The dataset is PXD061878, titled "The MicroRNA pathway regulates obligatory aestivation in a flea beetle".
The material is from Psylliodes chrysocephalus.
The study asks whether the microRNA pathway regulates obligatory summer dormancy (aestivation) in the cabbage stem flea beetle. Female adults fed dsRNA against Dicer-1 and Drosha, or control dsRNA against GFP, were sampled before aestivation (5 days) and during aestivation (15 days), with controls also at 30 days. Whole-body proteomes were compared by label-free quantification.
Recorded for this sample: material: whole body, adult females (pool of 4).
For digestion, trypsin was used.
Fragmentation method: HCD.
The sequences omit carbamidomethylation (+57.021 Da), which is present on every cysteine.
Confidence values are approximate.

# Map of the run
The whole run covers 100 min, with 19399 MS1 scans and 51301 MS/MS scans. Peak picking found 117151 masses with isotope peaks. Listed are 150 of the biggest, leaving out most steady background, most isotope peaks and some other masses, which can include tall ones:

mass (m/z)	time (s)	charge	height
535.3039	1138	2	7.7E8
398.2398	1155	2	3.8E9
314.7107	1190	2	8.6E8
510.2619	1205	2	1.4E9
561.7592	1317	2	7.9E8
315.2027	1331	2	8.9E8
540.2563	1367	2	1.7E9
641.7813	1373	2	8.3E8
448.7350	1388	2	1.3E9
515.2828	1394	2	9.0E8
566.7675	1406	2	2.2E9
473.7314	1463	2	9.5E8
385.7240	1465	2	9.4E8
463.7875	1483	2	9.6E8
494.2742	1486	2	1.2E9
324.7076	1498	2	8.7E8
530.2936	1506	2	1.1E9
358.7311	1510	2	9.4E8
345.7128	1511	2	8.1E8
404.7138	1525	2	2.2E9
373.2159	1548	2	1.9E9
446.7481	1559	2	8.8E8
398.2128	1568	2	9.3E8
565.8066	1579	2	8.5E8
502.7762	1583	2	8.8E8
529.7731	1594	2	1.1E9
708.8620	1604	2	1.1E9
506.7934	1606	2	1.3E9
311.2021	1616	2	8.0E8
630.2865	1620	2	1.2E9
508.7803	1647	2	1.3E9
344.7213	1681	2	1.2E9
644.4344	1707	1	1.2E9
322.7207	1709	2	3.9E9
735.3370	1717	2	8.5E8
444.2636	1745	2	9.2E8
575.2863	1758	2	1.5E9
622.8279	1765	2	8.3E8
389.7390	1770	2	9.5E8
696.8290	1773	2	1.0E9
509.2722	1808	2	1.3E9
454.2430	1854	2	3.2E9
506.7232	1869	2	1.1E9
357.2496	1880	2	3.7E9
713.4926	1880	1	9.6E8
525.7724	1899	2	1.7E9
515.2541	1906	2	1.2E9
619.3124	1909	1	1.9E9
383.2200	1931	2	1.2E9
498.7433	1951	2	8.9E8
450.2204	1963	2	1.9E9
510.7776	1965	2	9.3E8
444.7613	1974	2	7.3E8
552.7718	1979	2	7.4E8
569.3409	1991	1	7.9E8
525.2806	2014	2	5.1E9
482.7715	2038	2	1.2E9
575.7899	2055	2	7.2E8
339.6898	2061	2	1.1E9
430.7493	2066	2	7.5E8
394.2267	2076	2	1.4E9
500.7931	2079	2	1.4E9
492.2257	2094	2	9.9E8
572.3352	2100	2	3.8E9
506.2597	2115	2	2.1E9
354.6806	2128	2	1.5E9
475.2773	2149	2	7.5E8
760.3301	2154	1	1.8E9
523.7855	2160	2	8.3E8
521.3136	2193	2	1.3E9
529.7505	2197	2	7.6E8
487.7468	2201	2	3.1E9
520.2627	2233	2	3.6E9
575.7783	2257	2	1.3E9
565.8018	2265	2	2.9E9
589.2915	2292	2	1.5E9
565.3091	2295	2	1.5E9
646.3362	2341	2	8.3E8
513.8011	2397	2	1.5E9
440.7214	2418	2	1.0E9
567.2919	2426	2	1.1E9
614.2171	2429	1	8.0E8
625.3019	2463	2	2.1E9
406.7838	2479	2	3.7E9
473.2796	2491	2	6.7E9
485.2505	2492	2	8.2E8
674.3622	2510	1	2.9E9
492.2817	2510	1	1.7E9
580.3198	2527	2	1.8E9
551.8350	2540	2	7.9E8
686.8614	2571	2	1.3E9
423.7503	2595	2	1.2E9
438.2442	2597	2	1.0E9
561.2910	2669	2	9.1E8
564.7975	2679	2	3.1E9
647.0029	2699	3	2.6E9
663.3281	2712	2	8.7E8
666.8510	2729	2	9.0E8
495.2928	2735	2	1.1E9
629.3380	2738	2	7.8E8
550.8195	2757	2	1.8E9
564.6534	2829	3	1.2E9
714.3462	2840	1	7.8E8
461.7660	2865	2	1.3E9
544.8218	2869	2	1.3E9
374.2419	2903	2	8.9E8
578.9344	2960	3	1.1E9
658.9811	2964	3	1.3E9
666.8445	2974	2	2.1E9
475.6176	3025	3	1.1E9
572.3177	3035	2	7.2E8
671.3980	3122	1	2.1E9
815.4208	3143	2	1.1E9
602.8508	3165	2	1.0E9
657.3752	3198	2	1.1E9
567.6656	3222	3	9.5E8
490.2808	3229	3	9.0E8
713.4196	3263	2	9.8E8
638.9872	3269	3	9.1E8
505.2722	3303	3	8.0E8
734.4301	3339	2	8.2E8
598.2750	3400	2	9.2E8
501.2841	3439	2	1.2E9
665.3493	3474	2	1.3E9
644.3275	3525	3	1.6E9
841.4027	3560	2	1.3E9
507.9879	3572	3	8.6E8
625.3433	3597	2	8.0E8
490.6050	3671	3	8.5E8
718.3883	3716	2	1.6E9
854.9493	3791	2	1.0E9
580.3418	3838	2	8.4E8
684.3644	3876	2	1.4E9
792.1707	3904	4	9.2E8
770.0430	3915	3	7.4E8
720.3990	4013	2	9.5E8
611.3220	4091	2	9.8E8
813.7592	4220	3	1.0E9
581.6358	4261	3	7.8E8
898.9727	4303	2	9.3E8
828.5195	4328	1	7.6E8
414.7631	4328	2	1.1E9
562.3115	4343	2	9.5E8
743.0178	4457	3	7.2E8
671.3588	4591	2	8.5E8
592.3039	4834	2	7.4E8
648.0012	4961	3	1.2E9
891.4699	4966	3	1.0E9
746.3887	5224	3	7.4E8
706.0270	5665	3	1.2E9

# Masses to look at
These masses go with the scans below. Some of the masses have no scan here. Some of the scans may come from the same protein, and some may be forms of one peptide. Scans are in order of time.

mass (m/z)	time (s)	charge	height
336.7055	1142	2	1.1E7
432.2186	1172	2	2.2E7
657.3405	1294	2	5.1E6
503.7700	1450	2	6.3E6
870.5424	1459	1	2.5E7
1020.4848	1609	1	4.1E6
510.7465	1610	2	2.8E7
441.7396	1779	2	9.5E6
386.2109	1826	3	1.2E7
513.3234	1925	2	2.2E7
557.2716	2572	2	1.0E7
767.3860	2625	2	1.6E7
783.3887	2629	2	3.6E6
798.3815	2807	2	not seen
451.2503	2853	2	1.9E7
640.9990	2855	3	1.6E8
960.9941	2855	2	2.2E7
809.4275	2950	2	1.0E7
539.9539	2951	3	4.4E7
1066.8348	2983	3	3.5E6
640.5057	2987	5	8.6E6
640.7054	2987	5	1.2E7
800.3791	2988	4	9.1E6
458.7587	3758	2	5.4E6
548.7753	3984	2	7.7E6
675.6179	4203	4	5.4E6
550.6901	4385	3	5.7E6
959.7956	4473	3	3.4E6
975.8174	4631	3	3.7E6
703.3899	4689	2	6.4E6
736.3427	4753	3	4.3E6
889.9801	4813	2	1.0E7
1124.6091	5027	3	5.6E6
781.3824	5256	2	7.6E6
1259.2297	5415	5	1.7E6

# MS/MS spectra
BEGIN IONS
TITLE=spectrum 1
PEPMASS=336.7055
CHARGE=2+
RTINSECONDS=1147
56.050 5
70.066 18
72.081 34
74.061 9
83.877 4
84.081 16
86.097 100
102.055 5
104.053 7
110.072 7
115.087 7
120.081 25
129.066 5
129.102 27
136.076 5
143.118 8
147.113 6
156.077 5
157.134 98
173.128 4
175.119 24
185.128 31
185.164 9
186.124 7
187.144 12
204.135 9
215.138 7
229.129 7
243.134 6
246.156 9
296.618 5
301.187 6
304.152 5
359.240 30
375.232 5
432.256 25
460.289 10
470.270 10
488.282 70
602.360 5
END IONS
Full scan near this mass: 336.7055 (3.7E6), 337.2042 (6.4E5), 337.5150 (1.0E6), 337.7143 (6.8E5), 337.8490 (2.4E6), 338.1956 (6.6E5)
Best candidate: AIVNAGK
P(correct): 0.45
What each peak is: 72.081 [imm. V]; 84.081 [imm. K-NH3]; 86.097 [imm. L/I]; 129.066 [int(AG)]; 129.102 [y(1)-H2O+]; 147.113 [y(1)+]; 157.134 [a(2)+]; 185.128 [b(2)+]; 186.124 [y(2)-H2O+]; 204.135 [y(2)+]; 301.187 [y(6)++]; 488.282 [y(5)+]

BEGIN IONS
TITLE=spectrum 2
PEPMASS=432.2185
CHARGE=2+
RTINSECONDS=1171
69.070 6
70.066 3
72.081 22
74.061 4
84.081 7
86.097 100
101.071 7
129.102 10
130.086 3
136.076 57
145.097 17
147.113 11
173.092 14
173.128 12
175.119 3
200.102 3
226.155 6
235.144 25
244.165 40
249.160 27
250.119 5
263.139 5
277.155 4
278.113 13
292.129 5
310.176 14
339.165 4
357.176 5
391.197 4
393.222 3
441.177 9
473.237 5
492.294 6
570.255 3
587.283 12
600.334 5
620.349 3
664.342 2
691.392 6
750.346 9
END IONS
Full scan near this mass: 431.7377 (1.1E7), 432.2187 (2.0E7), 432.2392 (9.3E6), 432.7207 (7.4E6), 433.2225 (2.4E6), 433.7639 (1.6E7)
Best candidate: no peptide assigned

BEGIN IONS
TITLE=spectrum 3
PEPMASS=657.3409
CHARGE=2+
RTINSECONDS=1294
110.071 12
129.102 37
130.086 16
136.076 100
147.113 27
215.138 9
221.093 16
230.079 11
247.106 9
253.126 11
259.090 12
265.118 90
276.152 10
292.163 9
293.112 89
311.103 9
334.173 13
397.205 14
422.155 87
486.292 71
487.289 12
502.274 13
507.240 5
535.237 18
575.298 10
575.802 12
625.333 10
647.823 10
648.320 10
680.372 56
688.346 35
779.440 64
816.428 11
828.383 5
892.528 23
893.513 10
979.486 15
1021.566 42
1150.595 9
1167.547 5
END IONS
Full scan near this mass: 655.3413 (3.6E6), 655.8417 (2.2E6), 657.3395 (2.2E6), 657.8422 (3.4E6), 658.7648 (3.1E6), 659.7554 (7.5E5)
Best candidate: YGIYKPNCGIK selected as M+1
P(correct): 0.99
What each peak is: 129.102 [y(1)-H2O+]; 130.086 [y(1)-NH3+]; 136.076 [imm. Y]; 147.113 [y(1)+]; 221.093 [b(2)+]; 334.173 [b(3)+]; 575.298 [y(10)++]; 575.802 [y(10)++ isotope]; 625.333 [b(5)+]; 647.823 [precursor-H2O++]; 648.320 [precursor-NH3++]; 688.346 [y(6)+]; 816.428 [y(7)+]; 979.486 [y(8)+]

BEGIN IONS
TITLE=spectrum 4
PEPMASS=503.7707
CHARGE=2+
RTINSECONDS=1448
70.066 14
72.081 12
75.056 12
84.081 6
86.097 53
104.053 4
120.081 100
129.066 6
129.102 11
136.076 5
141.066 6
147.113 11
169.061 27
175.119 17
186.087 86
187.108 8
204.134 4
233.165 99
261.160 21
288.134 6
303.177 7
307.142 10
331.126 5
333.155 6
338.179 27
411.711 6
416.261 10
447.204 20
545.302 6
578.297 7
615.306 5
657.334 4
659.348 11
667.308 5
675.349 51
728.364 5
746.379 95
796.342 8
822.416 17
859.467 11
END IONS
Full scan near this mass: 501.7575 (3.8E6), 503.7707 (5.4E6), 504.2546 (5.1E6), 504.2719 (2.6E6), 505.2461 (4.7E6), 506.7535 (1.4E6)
Best candidate: FLSNEIQR
P(correct): 0.99
What each peak is: 86.097 [imm. L/I]; 120.081 [imm. F]; 175.119 [y(1)+]; 233.165 [a(2)+]; 261.160 [b(2)+]; 303.177 [y(2)+]; 331.126 [int(SNE)]; 416.261 [y(3)+]; 545.302 [y(4)+]; 659.348 [y(5)+]; 728.364 [y(6)-H2O+]; 746.379 [y(6)+]; 859.467 [y(7)+]
Further peaks fit a co-eluting peptide: GQFPGTLCK (2+), giving 147.113 [y(1)+]; 186.087 [b(2)+]; 307.142 [y(2)+]; 333.155 [b(3)+]; 578.297 [y(5)+]; 675.349 [y(6)+]; 822.416 [y(7)+]

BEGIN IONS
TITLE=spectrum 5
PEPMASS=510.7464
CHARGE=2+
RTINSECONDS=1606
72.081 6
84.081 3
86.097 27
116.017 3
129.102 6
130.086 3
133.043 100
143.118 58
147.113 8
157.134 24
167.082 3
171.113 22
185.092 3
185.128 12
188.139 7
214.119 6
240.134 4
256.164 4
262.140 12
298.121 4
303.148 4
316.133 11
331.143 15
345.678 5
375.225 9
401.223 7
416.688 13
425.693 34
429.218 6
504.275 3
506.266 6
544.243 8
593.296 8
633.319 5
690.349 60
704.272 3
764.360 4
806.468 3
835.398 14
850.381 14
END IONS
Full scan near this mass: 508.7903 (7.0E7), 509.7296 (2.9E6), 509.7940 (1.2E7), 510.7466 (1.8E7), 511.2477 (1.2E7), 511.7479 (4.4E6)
Best candidate: GLCPSMIDK
P(correct): 0.99
What each peak is: 84.081 [imm. K-NH3]; 86.097 [imm. L/I]; 129.102 [y(1)-H2O+]; 130.086 [y(1)-NH3+]; 133.043 [imm. C(cam)]; 143.118 [a(2)+]; 147.113 [y(1)+]; 167.082 [int(PS-H2O)]; 171.113 [b(2)+]; 185.092 [int(PS)]; 262.140 [y(2)+]; 298.121 [int(PSM-H2O)]; 303.148 [a(3)+]; 316.133 [int(PSM)]; 331.143 [b(3)+]; 345.678 [y(6)++]; 375.225 [y(3)+]; 416.688 [y(7)-H2O++]; 425.693 [y(7)++]; 429.218 [int(PSMI)]; 506.266 [y(4)+]; 544.243 [int(PSMID)]; 593.296 [y(5)+]; 690.349 [y(6)+]; 850.381 [y(7)+]

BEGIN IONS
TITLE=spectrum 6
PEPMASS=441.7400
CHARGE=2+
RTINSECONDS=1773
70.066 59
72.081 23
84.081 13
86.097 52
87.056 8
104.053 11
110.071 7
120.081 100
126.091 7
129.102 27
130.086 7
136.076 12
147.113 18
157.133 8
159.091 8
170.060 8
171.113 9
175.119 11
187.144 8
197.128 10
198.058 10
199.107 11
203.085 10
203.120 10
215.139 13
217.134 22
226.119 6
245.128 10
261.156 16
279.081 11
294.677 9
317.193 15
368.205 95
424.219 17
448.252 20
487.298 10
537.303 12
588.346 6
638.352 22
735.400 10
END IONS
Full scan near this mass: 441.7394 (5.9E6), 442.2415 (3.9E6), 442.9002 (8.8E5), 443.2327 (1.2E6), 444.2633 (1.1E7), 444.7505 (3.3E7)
Best candidate: FPTLYNK
P(correct): 0.99
What each peak is: 70.066 [imm. P]; 84.081 [imm. K-NH3]; 86.097 [imm. L/I]; 87.056 [imm. N]; 120.081 [imm. F]; 129.102 [y(1)-H2O+]; 130.086 [y(1)-NH3+]; 136.076 [imm. Y]; 147.113 [y(1)+]; 171.113 [int(PT-CO)]; 187.144 [int(TL-CO)]; 197.128 [int(TL-H2O)]; 199.107 [int(PT)]; 215.139 [int(TL)]; 217.134 [a(2)+]; 245.128 [b(2)+]; 261.156 [y(2)+]; 368.205 [y(6)++]; 424.219 [y(3)+]; 537.303 [y(4)+]; 638.352 [y(5)+]; 735.400 [y(6)+]

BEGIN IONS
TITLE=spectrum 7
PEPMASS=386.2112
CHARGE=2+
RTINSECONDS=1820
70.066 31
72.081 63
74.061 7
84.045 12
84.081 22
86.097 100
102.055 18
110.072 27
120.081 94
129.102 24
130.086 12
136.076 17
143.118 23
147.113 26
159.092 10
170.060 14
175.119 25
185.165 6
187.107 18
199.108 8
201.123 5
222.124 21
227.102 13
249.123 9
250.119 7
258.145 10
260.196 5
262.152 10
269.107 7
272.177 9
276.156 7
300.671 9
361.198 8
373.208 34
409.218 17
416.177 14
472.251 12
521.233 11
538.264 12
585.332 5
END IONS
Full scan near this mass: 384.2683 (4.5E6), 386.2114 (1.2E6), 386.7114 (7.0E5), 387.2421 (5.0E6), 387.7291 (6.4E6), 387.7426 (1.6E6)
Best candidate: no confident match

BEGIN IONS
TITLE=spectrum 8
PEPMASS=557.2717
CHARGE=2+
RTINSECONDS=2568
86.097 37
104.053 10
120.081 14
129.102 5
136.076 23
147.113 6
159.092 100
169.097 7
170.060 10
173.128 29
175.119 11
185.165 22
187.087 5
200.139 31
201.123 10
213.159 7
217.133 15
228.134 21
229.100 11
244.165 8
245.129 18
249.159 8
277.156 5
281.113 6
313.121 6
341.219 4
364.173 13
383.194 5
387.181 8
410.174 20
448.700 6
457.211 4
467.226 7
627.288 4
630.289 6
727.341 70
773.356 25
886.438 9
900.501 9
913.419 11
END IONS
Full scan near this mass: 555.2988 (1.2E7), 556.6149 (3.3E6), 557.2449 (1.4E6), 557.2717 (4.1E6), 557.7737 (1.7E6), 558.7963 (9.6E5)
Best candidate: SLWPYYER
P(correct): 0.99
What each peak is: 86.097 [imm. L/I]; 136.076 [imm. Y]; 159.092 [imm. W]; 173.128 [a(2)+]; 175.119 [y(1)+]; 201.123 [b(2)+]; 364.173 [y(5)++]; 448.700 [y(6)-NH3++]; 457.211 [y(6)++]; 467.226 [y(3)+]; 630.289 [y(4)+]; 727.341 [y(5)+]; 913.419 [y(6)+]

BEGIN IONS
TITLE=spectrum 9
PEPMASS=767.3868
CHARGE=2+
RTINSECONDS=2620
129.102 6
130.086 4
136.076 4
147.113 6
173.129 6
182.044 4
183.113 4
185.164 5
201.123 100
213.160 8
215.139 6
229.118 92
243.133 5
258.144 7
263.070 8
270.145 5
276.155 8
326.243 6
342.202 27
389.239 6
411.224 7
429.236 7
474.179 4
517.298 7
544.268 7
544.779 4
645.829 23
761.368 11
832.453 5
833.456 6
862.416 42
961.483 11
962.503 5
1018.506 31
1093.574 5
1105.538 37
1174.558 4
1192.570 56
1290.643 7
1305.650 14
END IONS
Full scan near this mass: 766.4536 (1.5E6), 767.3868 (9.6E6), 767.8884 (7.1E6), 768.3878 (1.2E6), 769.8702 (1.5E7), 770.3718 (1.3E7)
Best candidate: DILSSGVTDEQIEK
P(correct): 0.99
What each peak is: 129.102 [y(1)-H2O+]; 130.086 [y(1)-NH3+]; 147.113 [y(1)+]; 201.123 [a(2)+]; 215.139 [int(IE-CO)]; 229.118 [b(2)+]; 243.133 [int(IE)]; 258.144 [y(2)-H2O+]; 276.155 [y(2)+]; 342.202 [b(3)+]; 389.239 [y(3)+]; 411.224 [b(4)-H2O+]; 429.236 [b(4)+]; 517.298 [y(4)+]; 544.268 [y(10)-H2O++]; 761.368 [y(6)+]; 862.416 [y(7)+]; 961.483 [y(8)+]; 1018.506 [y(9)+]; 1105.538 [y(10)+]; 1174.558 [y(11)-H2O+]; 1192.570 [y(11)+]; 1305.650 [y(12)+]

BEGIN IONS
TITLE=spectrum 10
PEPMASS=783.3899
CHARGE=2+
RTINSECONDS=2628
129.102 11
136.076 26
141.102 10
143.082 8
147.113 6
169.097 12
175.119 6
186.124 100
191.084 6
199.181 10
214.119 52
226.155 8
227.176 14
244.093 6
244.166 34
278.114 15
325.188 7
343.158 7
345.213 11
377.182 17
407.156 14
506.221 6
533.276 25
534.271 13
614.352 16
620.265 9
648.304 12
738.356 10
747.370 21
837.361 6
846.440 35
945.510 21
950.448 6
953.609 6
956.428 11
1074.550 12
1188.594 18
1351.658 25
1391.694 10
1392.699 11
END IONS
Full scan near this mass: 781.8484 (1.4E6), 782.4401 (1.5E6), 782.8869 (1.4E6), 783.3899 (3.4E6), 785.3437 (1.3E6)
Best candidate: NVYNEVVVN(+0.98)GMTPK selected as M+1
P(correct): 0.90
What each peak is: 129.102 [y(1)-H2O+]; 136.076 [imm. Y]; 147.113 [y(1)+]; 186.124 [a(2)+]; 214.119 [b(2)+]; 226.155 [y(2)-H2O+]; 244.093 [int(NE)]; 244.166 [y(2)+]; 278.114 [int(YN)]; 345.213 [y(3)+]; 377.182 [b(3)+]; 407.156 [int(YNE)]; 506.221 [int(VYNE)]; 533.276 [y(5)+]; 620.265 [b(5)+]; 648.304 [y(6)+]; 747.370 [y(7)+]; 846.440 [y(8)+]; 945.510 [y(9)+]; 1074.550 [y(10)+]; 1188.594 [y(11)+]; 1351.658 [y(12)+]

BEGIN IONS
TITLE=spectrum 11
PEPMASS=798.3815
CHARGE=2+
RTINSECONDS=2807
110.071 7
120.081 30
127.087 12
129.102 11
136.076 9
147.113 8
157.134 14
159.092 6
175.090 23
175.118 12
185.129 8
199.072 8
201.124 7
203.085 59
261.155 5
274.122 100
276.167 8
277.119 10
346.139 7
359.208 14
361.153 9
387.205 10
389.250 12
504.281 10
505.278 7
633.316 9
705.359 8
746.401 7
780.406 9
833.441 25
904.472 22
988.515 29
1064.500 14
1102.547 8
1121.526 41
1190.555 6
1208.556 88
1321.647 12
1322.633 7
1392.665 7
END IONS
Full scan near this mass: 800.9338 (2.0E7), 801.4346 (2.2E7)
Best candidate: ESFENPSVAEIMNK selected as M+1
P(correct): 0.90
What each peak is: 120.081 [imm. F]; 129.102 [y(1)-H2O+]; 147.113 [y(1)+]; 199.072 [b(2)-H2O+]; 261.155 [y(2)+]; 346.139 [b(3)-H2O+]; 505.278 [y(4)+]; 705.359 [y(6)+]; 988.515 [y(9)+]; 1102.547 [y(10)+]

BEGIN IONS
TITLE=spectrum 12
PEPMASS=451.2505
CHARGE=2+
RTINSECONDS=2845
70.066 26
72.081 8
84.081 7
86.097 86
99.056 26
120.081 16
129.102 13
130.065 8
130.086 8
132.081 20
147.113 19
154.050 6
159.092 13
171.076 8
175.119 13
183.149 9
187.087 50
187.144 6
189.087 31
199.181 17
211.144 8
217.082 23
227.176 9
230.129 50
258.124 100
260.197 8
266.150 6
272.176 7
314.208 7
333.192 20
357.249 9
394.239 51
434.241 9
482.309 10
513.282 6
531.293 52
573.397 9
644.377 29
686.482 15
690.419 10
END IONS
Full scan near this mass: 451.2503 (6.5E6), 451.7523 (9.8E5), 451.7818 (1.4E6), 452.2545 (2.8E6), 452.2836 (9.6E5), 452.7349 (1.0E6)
Best candidate: AWLPTWK
P(correct): 0.99
What each peak is: 70.066 [imm. P]; 84.081 [imm. K-NH3]; 86.097 [imm. L/I]; 129.102 [y(1)-H2O+]; 130.086 [y(1)-NH3+]; 147.113 [y(1)+]; 159.092 [imm. W]; 183.149 [int(LP-CO)]; 211.144 [int(LP)]; 230.129 [a(2)+]; 258.124 [b(2)+]; 266.150 [y(4)++]; 333.192 [y(2)+]; 434.241 [y(3)+]; 513.282 [y(4)-H2O+]; 531.293 [y(4)+]; 644.377 [y(5)+]

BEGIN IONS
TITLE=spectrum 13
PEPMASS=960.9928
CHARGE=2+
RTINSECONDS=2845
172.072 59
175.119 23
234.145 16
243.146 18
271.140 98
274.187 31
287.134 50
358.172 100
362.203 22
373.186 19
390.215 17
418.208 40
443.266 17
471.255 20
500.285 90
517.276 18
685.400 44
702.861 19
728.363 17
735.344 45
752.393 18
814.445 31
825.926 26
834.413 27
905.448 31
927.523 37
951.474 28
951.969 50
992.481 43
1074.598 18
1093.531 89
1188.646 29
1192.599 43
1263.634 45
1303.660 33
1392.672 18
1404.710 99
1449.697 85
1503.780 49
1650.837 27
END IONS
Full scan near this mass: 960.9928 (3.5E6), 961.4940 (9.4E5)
Best candidate: GNVFVTDNFLEGKPEVR
P(correct): 0.99
What each peak is: 172.072 [b(2)+]; 175.119 [y(1)+]; 243.146 [a(3)+]; 271.140 [b(3)+]; 274.187 [y(2)+]; 390.215 [a(4)+]; 418.208 [b(4)+]; 500.285 [y(4)+]; 517.276 [b(5)+]; 685.400 [y(6)+]; 702.861 [y(12)++]; 752.393 [y(13)++]; 814.445 [y(7)+]; 825.926 [y(14)++]; 927.523 [y(8)+]; 1074.598 [y(9)+]; 1188.646 [y(10)+]; 1303.660 [y(11)+]; 1404.710 [y(12)+]; 1503.780 [y(13)+]; 1650.837 [y(14)+]

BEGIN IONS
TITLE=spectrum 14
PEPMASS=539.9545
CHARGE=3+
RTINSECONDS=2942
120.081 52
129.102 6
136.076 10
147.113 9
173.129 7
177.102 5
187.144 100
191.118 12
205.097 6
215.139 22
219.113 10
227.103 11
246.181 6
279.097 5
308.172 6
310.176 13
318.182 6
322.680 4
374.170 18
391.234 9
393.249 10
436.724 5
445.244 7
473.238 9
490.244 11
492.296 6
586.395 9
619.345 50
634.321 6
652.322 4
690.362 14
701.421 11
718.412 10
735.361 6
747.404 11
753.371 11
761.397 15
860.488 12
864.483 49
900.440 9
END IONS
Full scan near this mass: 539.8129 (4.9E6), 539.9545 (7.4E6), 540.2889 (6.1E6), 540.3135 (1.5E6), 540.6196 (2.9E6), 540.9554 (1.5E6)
Best candidate: IGHLACTFVPEFVK
P(correct): 0.99
What each peak is: 120.081 [imm. F]; 129.102 [y(1)-H2O+]; 147.113 [y(1)+]; 246.181 [y(2)+]; 308.172 [b(3)+]; 310.176 [y(5)++]; 374.170 [int(PEF)]; 393.249 [y(3)+]; 445.244 [int(TFVP)]; 473.238 [int(FVPE)]; 492.296 [b(5)+]; 619.345 [y(5)+]; 652.322 [b(6)+]; 718.412 [y(6)+]; 735.361 [b(7)-H2O+]; 753.371 [b(7)+]; 900.440 [b(8)+]

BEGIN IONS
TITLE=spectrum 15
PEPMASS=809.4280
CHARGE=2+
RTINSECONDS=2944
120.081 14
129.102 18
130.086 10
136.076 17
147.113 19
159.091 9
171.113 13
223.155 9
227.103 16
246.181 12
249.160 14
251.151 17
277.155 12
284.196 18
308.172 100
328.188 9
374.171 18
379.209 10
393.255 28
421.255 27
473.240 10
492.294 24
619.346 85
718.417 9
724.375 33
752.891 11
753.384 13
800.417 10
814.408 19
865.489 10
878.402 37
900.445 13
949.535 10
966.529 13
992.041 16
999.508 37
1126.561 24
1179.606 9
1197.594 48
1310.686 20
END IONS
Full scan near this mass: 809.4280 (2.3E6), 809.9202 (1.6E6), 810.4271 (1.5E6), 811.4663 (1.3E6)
The same neutral mass as scan 14, at another charge and at about the same time. The peaks in common include scan 14's b(5)+, b(7)+, b(8)+, y(1)+, y(2)+, y(3)+, y(5)+ and y(6)+.
Best candidate: IGHLACTFVPEFVK
P(correct): 0.99
What each peak is: 120.081 [imm. F]; 129.102 [y(1)-H2O+]; 130.086 [y(1)-NH3+]; 147.113 [y(1)+]; 171.113 [b(2)+]; 223.155 [int(HL-CO)]; 227.103 [int(PE)]; 246.181 [y(2)+]; 251.151 [int(HL)]; 308.172 [b(3)+]; 374.171 [int(PEF)]; 379.209 [int(GHLA)]; 393.255 [y(3)+]; 421.255 [b(4)+]; 473.240 [int(FVPE)]; 492.294 [b(5)+]; 619.346 [y(5)+]; 718.417 [y(6)+]; 724.375 [y(12)++]; 752.891 [y(13)++]; 753.384 [b(7)+]; 800.417 [precursor-H2O++]; 865.489 [y(7)+]; 900.445 [b(8)+]; 966.529 [y(8)+]; 999.508 [b(9)+]; 1126.561 [y(9)+]; 1179.606 [y(10)-H2O+]; 1197.594 [y(10)+]; 1310.686 [y(11)+]

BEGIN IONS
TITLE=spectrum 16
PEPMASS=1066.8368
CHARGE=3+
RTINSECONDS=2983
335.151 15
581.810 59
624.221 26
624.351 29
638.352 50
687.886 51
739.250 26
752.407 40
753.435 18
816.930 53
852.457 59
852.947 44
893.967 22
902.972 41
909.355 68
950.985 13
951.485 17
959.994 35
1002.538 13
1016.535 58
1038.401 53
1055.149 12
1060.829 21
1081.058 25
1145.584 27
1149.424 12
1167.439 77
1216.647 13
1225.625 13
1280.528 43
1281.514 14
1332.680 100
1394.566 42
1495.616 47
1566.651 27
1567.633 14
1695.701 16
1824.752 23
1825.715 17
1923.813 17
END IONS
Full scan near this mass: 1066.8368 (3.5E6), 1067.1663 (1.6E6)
Best candidate: KQFVHIASHNIVEEATNLEEGLDCECR
P(correct): 0.99
What each peak is: 335.151 [y(2)+]; 581.810 [b(10)++]; 624.221 [y(4)+]; 638.352 [b(11)++]; 687.886 [b(12)++]; 739.250 [y(5)+]; 752.407 [b(13)++]; 753.435 [b(6)+]; 816.930 [b(14)++]; 852.457 [b(15)++]; 893.967 [b(16)-H2O++]; 902.972 [b(16)++]; 909.355 [y(7)+]; 950.985 [b(17)-H2O++]; 951.485 [b(17)-NH3++]; 959.994 [b(17)++]; 1016.535 [b(18)++]; 1038.401 [y(8)+]; 1060.829 [precursor-H2O+++]; 1081.058 [b(19)++]; 1145.584 [b(20)++]; 1149.424 [y(9)-H2O+]; 1167.439 [y(9)+]; 1280.528 [y(10)+]; 1394.566 [y(11)+]; 1495.616 [y(12)+]; 1566.651 [y(13)+]; 1695.701 [y(14)+]; 1824.752 [y(15)+]; 1923.813 [y(16)+]

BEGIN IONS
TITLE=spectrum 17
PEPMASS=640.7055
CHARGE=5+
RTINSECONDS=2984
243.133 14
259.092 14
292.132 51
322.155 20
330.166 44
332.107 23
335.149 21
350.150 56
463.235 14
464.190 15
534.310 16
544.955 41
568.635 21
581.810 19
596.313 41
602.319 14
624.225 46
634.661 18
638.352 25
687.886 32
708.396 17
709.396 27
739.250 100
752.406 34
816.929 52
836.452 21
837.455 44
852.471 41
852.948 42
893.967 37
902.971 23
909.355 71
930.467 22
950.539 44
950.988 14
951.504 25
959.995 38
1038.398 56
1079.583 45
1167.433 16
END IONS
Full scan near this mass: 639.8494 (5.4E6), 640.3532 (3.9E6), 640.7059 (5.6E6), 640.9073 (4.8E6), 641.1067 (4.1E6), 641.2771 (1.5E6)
Best candidate: KQFVHIASHNIVEEATNLEEGLDCECR selected as M+1
P(correct): 0.99
What each peak is: 243.133 [int(LE)]; 259.092 [int(EE)]; 335.149 [y(2)+]; 464.190 [y(3)+]; 544.955 [b(14)+++]; 568.635 [b(15)+++]; 581.810 [b(10)++]; 602.319 [b(16)+++]; 624.225 [y(4)+]; 638.352 [b(11)++]; 687.886 [b(12)++]; 739.250 [y(5)+]; 752.406 [b(13)++]; 816.929 [b(14)++]; 893.967 [b(16)-H2O++]; 902.971 [b(16)++]; 909.355 [y(7)+]; 950.988 [b(17)-H2O++]; 959.995 [b(17)++]; 1038.398 [y(8)+]; 1167.433 [y(9)+]

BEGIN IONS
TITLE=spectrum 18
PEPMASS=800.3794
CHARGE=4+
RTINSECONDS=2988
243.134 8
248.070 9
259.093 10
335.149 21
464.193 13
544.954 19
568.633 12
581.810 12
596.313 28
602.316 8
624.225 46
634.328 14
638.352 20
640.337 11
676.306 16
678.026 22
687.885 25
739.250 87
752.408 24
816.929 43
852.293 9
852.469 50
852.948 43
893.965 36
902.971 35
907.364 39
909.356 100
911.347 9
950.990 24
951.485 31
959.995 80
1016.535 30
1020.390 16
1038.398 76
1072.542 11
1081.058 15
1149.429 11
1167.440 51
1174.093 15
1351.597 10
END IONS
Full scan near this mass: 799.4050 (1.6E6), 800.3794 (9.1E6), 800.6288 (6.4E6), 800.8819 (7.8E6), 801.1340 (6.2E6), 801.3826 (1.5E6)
Same neutral mass as scan 16, in a different charge state and at about the same time. The peaks in common include scan 16's b(18)++, b(19)++, y(2)+, y(4)+, y(5)+, y(7)+, y(8)+ and y(9)+.
Best candidate: KQFVHIASHNIVEEATNLEEGLDCECR
P(correct): 0.99
What each peak is: 243.134 [int(LE)]; 259.093 [int(EE)]; 335.149 [y(2)+]; 464.193 [y(3)+]; 544.954 [b(14)+++]; 568.633 [b(15)+++]; 581.810 [b(10)++]; 602.316 [b(16)+++]; 624.225 [y(4)+]; 638.352 [b(11)++]; 640.337 [b(17)+++]; 678.026 [b(18)+++]; 687.885 [b(12)++]; 739.250 [y(5)+]; 752.408 [b(13)++]; 816.929 [b(14)++]; 893.965 [b(16)-H2O++]; 902.971 [b(16)++]; 909.356 [y(7)+]; 950.990 [b(17)-H2O++]; 951.485 [b(17)-NH3++]; 959.995 [b(17)++]; 1016.535 [b(18)++]; 1020.390 [y(8)-H2O+]; 1038.398 [y(8)+]; 1072.542 [b(19)-NH3++]; 1081.058 [b(19)++]; 1149.429 [y(9)-H2O+]; 1167.440 [y(9)+]; 1174.093 [b(21)++]

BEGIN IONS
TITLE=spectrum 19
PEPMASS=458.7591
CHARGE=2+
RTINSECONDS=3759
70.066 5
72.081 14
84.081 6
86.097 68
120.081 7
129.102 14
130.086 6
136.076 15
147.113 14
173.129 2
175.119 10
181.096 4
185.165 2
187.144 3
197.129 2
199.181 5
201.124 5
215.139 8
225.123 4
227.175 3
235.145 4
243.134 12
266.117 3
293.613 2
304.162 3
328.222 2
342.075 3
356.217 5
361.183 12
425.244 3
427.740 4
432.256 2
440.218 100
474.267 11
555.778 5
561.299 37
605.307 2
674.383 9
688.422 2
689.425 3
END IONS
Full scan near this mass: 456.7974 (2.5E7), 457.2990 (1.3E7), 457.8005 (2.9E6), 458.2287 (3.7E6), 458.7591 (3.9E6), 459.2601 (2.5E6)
Best candidate: IELEREK
P(correct): 0.30
Next best: LELEERK [0.20]; ELLEKER [0.10]
More than one sequence is compatible with the scan.
What each peak is under the best match: 84.081 [imm. K-NH3]; 86.097 [imm. L/I]; 129.102 [y(1)-H2O+]; 130.086 [y(1)-NH3+]; 147.113 [y(1)+]; 215.139 [a(2)+]; 225.123 [b(2)-H2O+]; 243.134 [b(2)+]; 328.222 [a(3)+]; 356.217 [b(3)+]; 432.256 [y(3)+]; 561.299 [y(4)+]; 674.383 [y(5)+]

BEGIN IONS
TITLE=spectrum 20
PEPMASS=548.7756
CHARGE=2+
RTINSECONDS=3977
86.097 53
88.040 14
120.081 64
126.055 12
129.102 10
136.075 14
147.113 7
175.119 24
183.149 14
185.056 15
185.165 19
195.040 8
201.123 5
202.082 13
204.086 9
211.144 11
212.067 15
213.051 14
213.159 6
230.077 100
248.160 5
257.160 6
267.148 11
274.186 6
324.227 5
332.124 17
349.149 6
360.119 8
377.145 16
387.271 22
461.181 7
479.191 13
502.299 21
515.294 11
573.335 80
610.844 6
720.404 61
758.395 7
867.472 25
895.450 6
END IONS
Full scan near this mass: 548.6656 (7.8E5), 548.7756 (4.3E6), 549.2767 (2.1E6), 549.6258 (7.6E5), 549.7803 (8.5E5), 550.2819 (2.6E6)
Best candidate: DNFFADIVR
P(correct): 0.99
What each peak is: 86.097 [imm. L/I]; 88.040 [a(1)+]; 120.081 [imm. F]; 175.119 [y(1)+]; 185.165 [int(IV-CO)]; 202.082 [a(2)+]; 212.067 [b(2)-H2O+]; 213.051 [b(2)-NH3+]; 213.159 [int(IV)]; 230.077 [b(2)+]; 257.160 [y(2)-NH3+]; 274.186 [y(2)+]; 349.149 [a(3)+]; 360.119 [b(3)-NH3+]; 377.145 [b(3)+]; 387.271 [y(3)+]; 502.299 [y(4)+]; 573.335 [y(5)+]; 720.404 [y(6)+]; 867.472 [y(7)+]

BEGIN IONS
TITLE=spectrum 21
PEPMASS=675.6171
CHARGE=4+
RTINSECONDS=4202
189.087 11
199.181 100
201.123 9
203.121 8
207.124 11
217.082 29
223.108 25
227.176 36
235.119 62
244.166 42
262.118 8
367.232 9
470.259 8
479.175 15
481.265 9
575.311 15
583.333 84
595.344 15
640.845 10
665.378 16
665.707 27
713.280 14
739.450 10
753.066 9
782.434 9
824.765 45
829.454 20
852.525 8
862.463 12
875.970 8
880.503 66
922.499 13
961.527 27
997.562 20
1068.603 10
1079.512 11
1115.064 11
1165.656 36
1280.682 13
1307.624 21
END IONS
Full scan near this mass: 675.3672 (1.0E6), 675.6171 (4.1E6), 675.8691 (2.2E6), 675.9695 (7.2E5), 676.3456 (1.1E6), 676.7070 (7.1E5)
Best candidate: ILSEFDPHPVGIIDPSELLRPEPK selected as M+1
P(correct): 0.99
What each peak is: 189.087 [int(SE-CO)]; 199.181 [a(2)+]; 201.123 [int(LS)]; 207.124 [int(PH-CO)]; 217.082 [int(SE)]; 227.176 [b(2)+]; 235.119 [int(PH)]; 244.166 [y(2)+]; 367.232 [int(PVGI)]; 470.259 [y(4)+]; 479.175 [int(SEFD)]; 583.333 [y(10)++]; 595.344 [int(PVGIID)]; 640.845 [y(11)++]; 665.378 [y(18)+++]; 665.707 [y(18)+++ isotope]; 739.450 [y(6)+]; 782.434 [y(14)++]; 824.765 [y(22)+++]; 852.525 [y(7)+]; 862.463 [y(23)+++]; 880.503 [y(16)++]; 997.562 [y(18)++]; 1068.603 [y(9)+]; 1165.656 [y(10)+]; 1280.682 [y(11)+]

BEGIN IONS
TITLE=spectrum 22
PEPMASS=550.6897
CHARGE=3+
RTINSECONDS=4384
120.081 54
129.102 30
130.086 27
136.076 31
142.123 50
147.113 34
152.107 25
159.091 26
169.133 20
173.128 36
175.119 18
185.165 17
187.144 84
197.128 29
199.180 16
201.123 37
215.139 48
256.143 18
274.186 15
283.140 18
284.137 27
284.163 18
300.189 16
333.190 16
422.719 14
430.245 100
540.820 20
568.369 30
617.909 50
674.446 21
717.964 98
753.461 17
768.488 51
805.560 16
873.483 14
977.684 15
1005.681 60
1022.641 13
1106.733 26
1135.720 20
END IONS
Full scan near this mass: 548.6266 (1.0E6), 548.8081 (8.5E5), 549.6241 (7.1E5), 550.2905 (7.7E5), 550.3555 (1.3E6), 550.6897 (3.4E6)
Best candidate: LTSLVILRPLLPWK selected as M+1
P(correct): 0.99
What each peak is: 129.102 [y(1)-H2O+]; 130.086 [y(1)-NH3+]; 147.113 [y(1)+]; 159.091 [imm. W]; 173.128 [int(SL-CO)]; 187.144 [a(2)+]; 197.128 [b(2)-H2O+]; 201.123 [int(SL)]; 215.139 [b(2)+]; 256.143 [int(PW-CO)]; 284.137 [int(PW)]; 284.163 [b(3)-H2O+]; 300.189 [int(SLV)]; 333.190 [y(2)+]; 430.245 [y(3)+]; 568.369 [y(9)++]; 617.909 [y(10)++]; 674.446 [y(11)++]; 717.964 [y(12)++]; 753.461 [y(6)+]; 768.488 [y(13)++]; 1022.641 [y(8)+]; 1106.733 [b(10)+]; 1135.720 [y(9)+]

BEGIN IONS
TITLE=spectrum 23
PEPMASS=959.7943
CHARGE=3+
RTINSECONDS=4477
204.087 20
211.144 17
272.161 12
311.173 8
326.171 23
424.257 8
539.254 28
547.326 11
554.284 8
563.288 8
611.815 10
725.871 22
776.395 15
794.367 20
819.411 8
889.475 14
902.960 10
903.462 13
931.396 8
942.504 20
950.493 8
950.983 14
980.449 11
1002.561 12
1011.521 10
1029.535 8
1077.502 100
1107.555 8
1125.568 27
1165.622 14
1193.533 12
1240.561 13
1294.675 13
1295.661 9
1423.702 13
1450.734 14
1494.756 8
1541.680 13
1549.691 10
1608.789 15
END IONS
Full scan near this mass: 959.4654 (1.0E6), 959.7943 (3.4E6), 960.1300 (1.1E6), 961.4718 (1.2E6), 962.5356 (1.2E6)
Best candidate: SPYLLQHATNPIDWYPWGQEAFDK selected as M+1
P(correct): 0.90
What each peak is: 211.144 [int(PI)]; 326.171 [int(PID)]; 539.254 [y(9)++]; 554.284 [b(10)-H2O++]; 563.288 [b(10)++]; 611.815 [b(11)++]; 725.871 [b(13)++]; 794.367 [y(7)+]; 980.449 [y(8)+]; 1011.521 [b(9)+]; 1077.502 [y(9)+]; 1107.555 [b(10)-H2O+]; 1125.568 [b(10)+]; 1240.561 [y(10)+]; 1450.734 [b(13)+]; 1541.680 [y(12)+]

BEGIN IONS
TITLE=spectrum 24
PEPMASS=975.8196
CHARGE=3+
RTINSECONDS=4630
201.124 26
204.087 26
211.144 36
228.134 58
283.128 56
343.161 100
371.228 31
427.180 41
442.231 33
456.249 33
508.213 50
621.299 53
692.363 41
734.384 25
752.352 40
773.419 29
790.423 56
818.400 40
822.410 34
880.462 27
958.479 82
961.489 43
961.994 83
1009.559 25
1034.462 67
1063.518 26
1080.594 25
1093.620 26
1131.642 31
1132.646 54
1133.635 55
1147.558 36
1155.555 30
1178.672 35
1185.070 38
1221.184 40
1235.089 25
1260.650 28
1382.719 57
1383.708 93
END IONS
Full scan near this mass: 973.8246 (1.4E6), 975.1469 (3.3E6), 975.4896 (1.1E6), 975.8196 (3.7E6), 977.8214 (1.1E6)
Best candidate: LNDLVDESDPDVDIPNIVHAFQTAER selected as M+3
P(correct): 0.50
Next best: LNDLVDESDPDVDIPN(+0.98)IVHAFQTAER selected as M+2 [0.05]
The extra dalton could be deamidation or an isotope peak.
What each peak is under the best match: 228.134 [b(2)+]; 343.161 [b(3)+]; 456.249 [b(4)+]; 822.410 [y(7)+]; 961.489 [y(17)++]; 961.994 [y(17)++ isotope]; 1382.719 [y(12)+]

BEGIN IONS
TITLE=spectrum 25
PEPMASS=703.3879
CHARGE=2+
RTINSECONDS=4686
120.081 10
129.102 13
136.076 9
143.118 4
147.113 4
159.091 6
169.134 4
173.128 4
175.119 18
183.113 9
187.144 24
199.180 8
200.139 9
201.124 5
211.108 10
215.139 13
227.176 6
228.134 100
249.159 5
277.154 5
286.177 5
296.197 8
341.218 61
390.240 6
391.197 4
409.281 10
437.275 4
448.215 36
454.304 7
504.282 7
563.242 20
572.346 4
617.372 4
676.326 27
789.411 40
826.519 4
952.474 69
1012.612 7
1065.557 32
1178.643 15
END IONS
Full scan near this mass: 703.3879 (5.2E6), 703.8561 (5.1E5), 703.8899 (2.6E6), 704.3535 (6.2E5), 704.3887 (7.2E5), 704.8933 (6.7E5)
Best candidate: LNLLYLLDGTDR
P(correct): 0.99
What each peak is: 136.076 [imm. Y]; 175.119 [y(1)+]; 199.180 [int(LL-CO)]; 200.139 [a(2)+]; 211.108 [b(2)-NH3+]; 227.176 [int(LL)]; 228.134 [b(2)+]; 249.159 [int(LY-CO)]; 277.154 [int(LY)]; 341.218 [b(3)+]; 390.240 [int(LLY)]; 391.197 [y(3)+]; 437.275 [b(4)-NH3+]; 448.215 [y(4)+]; 454.304 [b(4)+]; 504.282 [int(NLLY)]; 563.242 [y(5)+]; 617.372 [b(5)+]; 676.326 [y(6)+]; 789.411 [y(7)+]; 952.474 [y(8)+]; 1065.557 [y(9)+]; 1178.643 [y(10)+]

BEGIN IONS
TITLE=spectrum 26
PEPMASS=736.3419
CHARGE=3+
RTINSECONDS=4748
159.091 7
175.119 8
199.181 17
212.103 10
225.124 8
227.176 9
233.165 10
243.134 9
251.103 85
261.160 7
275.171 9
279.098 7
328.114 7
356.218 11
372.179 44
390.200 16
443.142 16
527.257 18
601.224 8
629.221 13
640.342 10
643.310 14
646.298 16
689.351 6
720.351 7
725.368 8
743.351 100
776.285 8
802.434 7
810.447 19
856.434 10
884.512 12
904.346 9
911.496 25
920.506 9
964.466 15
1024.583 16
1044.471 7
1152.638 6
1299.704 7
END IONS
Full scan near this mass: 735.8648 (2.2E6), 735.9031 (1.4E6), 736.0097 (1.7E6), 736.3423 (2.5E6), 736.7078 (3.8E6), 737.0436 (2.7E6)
Best candidate: DYPDDDWFQLTGLIHDAGK selected as M+1
P(correct): 0.99
What each peak is: 159.091 [imm. W]; 251.103 [a(2)+]; 275.171 [y(3)+]; 279.098 [b(2)+]; 328.114 [int(PDD)]; 390.200 [y(4)+]; 443.142 [int(PDDD)]; 527.257 [y(5)+]; 629.221 [int(PDDDW)]; 640.342 [y(6)+]; 643.310 [y(17)+++]; 776.285 [int(PDDDWF)]; 810.447 [y(8)+]; 911.496 [y(9)+]; 964.466 [y(17)++]; 1024.583 [y(10)+]; 1152.638 [y(11)+]; 1299.704 [y(12)+]

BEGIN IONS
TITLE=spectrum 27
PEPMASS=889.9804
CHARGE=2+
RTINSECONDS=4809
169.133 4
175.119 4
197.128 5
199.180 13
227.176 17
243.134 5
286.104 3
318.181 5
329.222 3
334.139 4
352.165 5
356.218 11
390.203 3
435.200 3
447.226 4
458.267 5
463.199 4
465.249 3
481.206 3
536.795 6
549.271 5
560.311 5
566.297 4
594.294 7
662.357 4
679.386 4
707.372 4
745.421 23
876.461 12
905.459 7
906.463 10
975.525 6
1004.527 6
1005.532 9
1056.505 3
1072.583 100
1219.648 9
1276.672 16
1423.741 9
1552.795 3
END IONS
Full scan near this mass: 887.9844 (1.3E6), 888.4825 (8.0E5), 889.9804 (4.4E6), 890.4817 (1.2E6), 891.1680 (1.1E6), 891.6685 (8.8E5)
Best candidate: LLEFGFPVMPITGTTR
P(correct): 0.99
What each peak is: 169.133 [int(PV-CO)]; 175.119 [y(1)+]; 197.128 [int(PV)]; 199.180 [a(2)+]; 227.176 [b(2)+]; 243.134 [int(LE)]; 334.139 [int(EFG)]; 352.165 [int(FGF)]; 356.218 [b(3)+]; 390.203 [int(LEF)]; 447.226 [int(LEFG)]; 481.206 [int(EFGF)]; 536.795 [y(10)++]; 560.311 [b(5)+]; 679.386 [a(6)+]; 707.372 [b(6)+]; 745.421 [y(7)+]; 876.461 [y(8)+]; 975.525 [y(9)+]; 1072.583 [y(10)+]; 1219.648 [y(11)+]; 1276.672 [y(12)+]; 1423.741 [y(13)+]; 1552.795 [y(14)+]

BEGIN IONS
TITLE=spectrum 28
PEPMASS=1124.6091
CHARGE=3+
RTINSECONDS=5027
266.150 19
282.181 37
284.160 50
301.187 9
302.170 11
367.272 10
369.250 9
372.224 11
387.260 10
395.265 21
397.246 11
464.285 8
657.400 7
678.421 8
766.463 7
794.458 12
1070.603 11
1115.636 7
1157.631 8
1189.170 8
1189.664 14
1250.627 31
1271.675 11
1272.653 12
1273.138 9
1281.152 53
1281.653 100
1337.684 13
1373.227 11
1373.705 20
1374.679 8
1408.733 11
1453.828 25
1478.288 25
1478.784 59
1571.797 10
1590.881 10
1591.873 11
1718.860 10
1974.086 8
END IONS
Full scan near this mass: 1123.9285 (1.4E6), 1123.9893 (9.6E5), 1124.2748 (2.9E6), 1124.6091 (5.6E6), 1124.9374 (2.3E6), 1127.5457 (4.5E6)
Best candidate: LTSLPIALPEMTSALLFYHNSPNQVFIAGPK selected as M+2
P(correct): 0.90
What each peak is: 282.181 [int(PIA)]; 284.160 [b(3)-H2O+]; 301.187 [y(3)+]; 302.170 [b(3)+]; 372.224 [y(4)+]; 395.265 [int(LPIA)]; 397.246 [b(4)-H2O+]; 678.421 [b(7)-H2O+]; 1070.603 [y(10)+]; 1157.631 [y(11)+]; 1271.675 [y(12)+]; 1272.653 [y(23)-NH3++]; 1281.152 [y(23)++]; 1281.653 [y(23)++ isotope]; 1337.684 [y(24)++]; 1373.227 [y(25)++]; 1408.733 [y(13)+]; 1478.288 [y(27)++]; 1478.784 [y(27)++ isotope]; 1571.797 [y(14)+]; 1718.860 [y(15)+]

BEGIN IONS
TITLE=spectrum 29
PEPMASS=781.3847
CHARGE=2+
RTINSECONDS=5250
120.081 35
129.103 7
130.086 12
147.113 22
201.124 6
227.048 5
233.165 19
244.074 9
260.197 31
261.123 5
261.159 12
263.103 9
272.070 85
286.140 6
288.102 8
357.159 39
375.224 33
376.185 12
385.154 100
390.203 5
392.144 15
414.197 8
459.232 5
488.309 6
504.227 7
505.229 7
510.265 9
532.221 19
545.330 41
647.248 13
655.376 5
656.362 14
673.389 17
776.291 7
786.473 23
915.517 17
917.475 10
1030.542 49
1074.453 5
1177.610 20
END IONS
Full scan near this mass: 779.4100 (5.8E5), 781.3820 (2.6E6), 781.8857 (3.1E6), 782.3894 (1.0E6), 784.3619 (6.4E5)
Best candidate: unassigned

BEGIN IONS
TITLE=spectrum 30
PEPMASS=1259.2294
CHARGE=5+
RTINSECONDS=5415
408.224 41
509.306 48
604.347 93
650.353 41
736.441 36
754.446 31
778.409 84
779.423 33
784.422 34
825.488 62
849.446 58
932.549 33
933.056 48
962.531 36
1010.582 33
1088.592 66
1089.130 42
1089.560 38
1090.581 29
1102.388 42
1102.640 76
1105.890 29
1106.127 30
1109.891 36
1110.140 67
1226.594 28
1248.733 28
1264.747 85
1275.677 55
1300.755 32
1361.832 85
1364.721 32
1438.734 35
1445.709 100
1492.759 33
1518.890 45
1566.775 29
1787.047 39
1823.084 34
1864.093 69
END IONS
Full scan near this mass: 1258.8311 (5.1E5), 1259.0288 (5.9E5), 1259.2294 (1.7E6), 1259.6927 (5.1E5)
Best candidate: no reliable match

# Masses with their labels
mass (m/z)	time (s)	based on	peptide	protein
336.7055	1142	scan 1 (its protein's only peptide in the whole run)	AIVNAGK (only a guess)	MAGUK p55 subfamily member 7 (A0A9P0D6T4), if the peptide is right (rests on one peptide)
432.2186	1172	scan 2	unknown	-
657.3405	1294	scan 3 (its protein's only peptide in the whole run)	YGIYKPNCGIK selected as M+1	Inositol oxygenase (A0A9P0D9T4) (rests on one peptide)
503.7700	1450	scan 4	FLSNEIQR	Uncharacterized protein (A0A9P0CV56)
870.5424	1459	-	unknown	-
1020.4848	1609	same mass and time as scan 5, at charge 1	GLCPSMIDK	Saposin B-type domain-containing protein (A0A9P0G9Q4)
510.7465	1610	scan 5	GLCPSMIDK	Saposin B-type domain-containing protein (A0A9P0G9Q4)
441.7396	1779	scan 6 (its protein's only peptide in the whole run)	FPTLYNK	CHCH domain-containing protein (A0A9P0D9S2) (rests on one peptide)
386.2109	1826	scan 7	unknown	-
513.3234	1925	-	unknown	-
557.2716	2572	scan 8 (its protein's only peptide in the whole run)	SLWPYYER	Inositol oxygenase (A0A9P0D9T4) (rests on one peptide)
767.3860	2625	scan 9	DILSSGVTDEQIEK	Saposin B-type domain-containing protein (A0A9P0G9Q4)
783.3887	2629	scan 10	NVYNEVVVN(+0.98)GMTPK selected as M+1	Saposin B-type domain-containing protein (A0A9P0G9Q4)
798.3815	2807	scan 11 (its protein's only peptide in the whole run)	ESFENPSVAEIMNK selected as M+1	Spermatogenesis-associated protein 20-like TRX domain-containing protein (A0A9P0CKQ5) (rests on one peptide)
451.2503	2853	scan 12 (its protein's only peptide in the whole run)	AWLPTWK	GH16 domain-containing protein (A0A9P0CSH3) (rests on one peptide)
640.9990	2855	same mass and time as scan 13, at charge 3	GNVFVTDNFLEGKPEVR	Apolipophorin (A0A9P0CET2)
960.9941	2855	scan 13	GNVFVTDNFLEGKPEVR	Apolipophorin (A0A9P0CET2)
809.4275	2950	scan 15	IGHLACTFVPEFVK	Saposin B-type domain-containing protein (A0A9P0G9Q4)
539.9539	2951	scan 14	IGHLACTFVPEFVK	Saposin B-type domain-containing protein (A0A9P0G9Q4)
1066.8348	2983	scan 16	KQFVHIASHNIVEEATNLEEGLDCECR	Apolipophorin (A0A9P0CET2)
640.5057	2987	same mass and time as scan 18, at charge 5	KQFVHIASHNIVEEATNLEEGLDCECR	Apolipophorin (A0A9P0CET2)
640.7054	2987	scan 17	KQFVHIASHNIVEEATNLEEGLDCECR selected as M+1	Apolipophorin (A0A9P0CET2)
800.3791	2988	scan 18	KQFVHIASHNIVEEATNLEEGLDCECR	Apolipophorin (A0A9P0CET2)
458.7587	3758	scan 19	IELEREK (only a guess)	-
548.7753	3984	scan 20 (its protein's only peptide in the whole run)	DNFFADIVR	Spermatogenesis-associated protein 20-like TRX domain-containing protein (A0A9P0CKQ5) (rests on one peptide)
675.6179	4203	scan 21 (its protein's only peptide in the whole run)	ILSEFDPHPVGIIDPSELLRPEPK selected as M+1	Inositol oxygenase (A0A9P0D9T4) (rests on one peptide)
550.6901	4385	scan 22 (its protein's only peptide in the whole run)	LTSLVILRPLLPWK selected as M+1	LEM domain-containing protein 2 (A0A9P0GA23) (rests on one peptide)
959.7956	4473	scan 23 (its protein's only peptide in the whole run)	SPYLLQHATNPIDWYPWGQEAFDK selected as M+1	Spermatogenesis-associated protein 20-like TRX domain-containing protein (A0A9P0CKQ5) (rests on one peptide)
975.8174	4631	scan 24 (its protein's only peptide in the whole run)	LNDLVDESDPDVDIPNIVHAFQTAER selected as M+3 (uncertain)	Inositol oxygenase (A0A9P0D9T4), if the peptide is right (rests on one peptide)
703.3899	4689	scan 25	LNLLYLLDGTDR	Uncharacterized protein (A0A9P0CV56)
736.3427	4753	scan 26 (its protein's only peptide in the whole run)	DYPDDDWFQLTGLIHDAGK selected as M+1	Inositol oxygenase (A0A9P0D9T4) (rests on one peptide)
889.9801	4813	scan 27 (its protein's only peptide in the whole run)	LLEFGFPVMPITGTTR	LEM domain-containing protein 2 (A0A9P0GA23) (rests on one peptide)
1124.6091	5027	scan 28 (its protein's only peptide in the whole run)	LTSLPIALPEMTSALLFYHNSPNQVFIAGPK selected as M+2	Spermatogenesis-associated protein 20-like TRX domain-containing protein (A0A9P0CKQ5) (rests on one peptide)
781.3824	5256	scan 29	unknown	-
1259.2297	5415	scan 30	unknown	-

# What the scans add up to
- Scans 3, 8, 21 and 26: 4 peptides of Inositol oxygenase (PSYICH_LOCUS14966, A0A9P0D9T4). These scans cover residues 3-26, 119-137, 186-196 and 276-283 of its 295 residues. Scan 24 may belong here too.
- Scans 4 and 25: 2 peptides of Uncharacterized protein (PSYICH_LOCUS6088, A0A9P0CV56). These scans cover residues 48-59 and 143-150 of its 497 residues.
- Scans 5, 9, 10, 14 and 15: 4 peptides of Saposin B-type domain-containing protein (PSYICH_LOCUS3014, A0A9P0G9Q4). These scans cover residues 37-73 and 77-90 of its 99 residues.
- Scans 11, 20, 23 and 28: 4 peptides of Spermatogenesis-associated protein 20-like TRX domain-containing protein (PSYICH_LOCUS1759, A0A9P0CKQ5). These scans cover residues 91-114, 140-153, 374-382 and 695-725 of its 809 residues.
- Scans 13, 16, 17 and 18: 2 peptides of Apolipophorin (PSYICH_LOCUS3168, A0A9P0CET2). These scans cover residues 3284-3327 of its 3356 residues.
- Scans 22 and 27: 2 peptides of LEM domain-containing protein 2 (PSYICH_LOCUS3037, A0A9P0GA23). These scans cover residues 17-32 and 483-496 of its 1013 residues.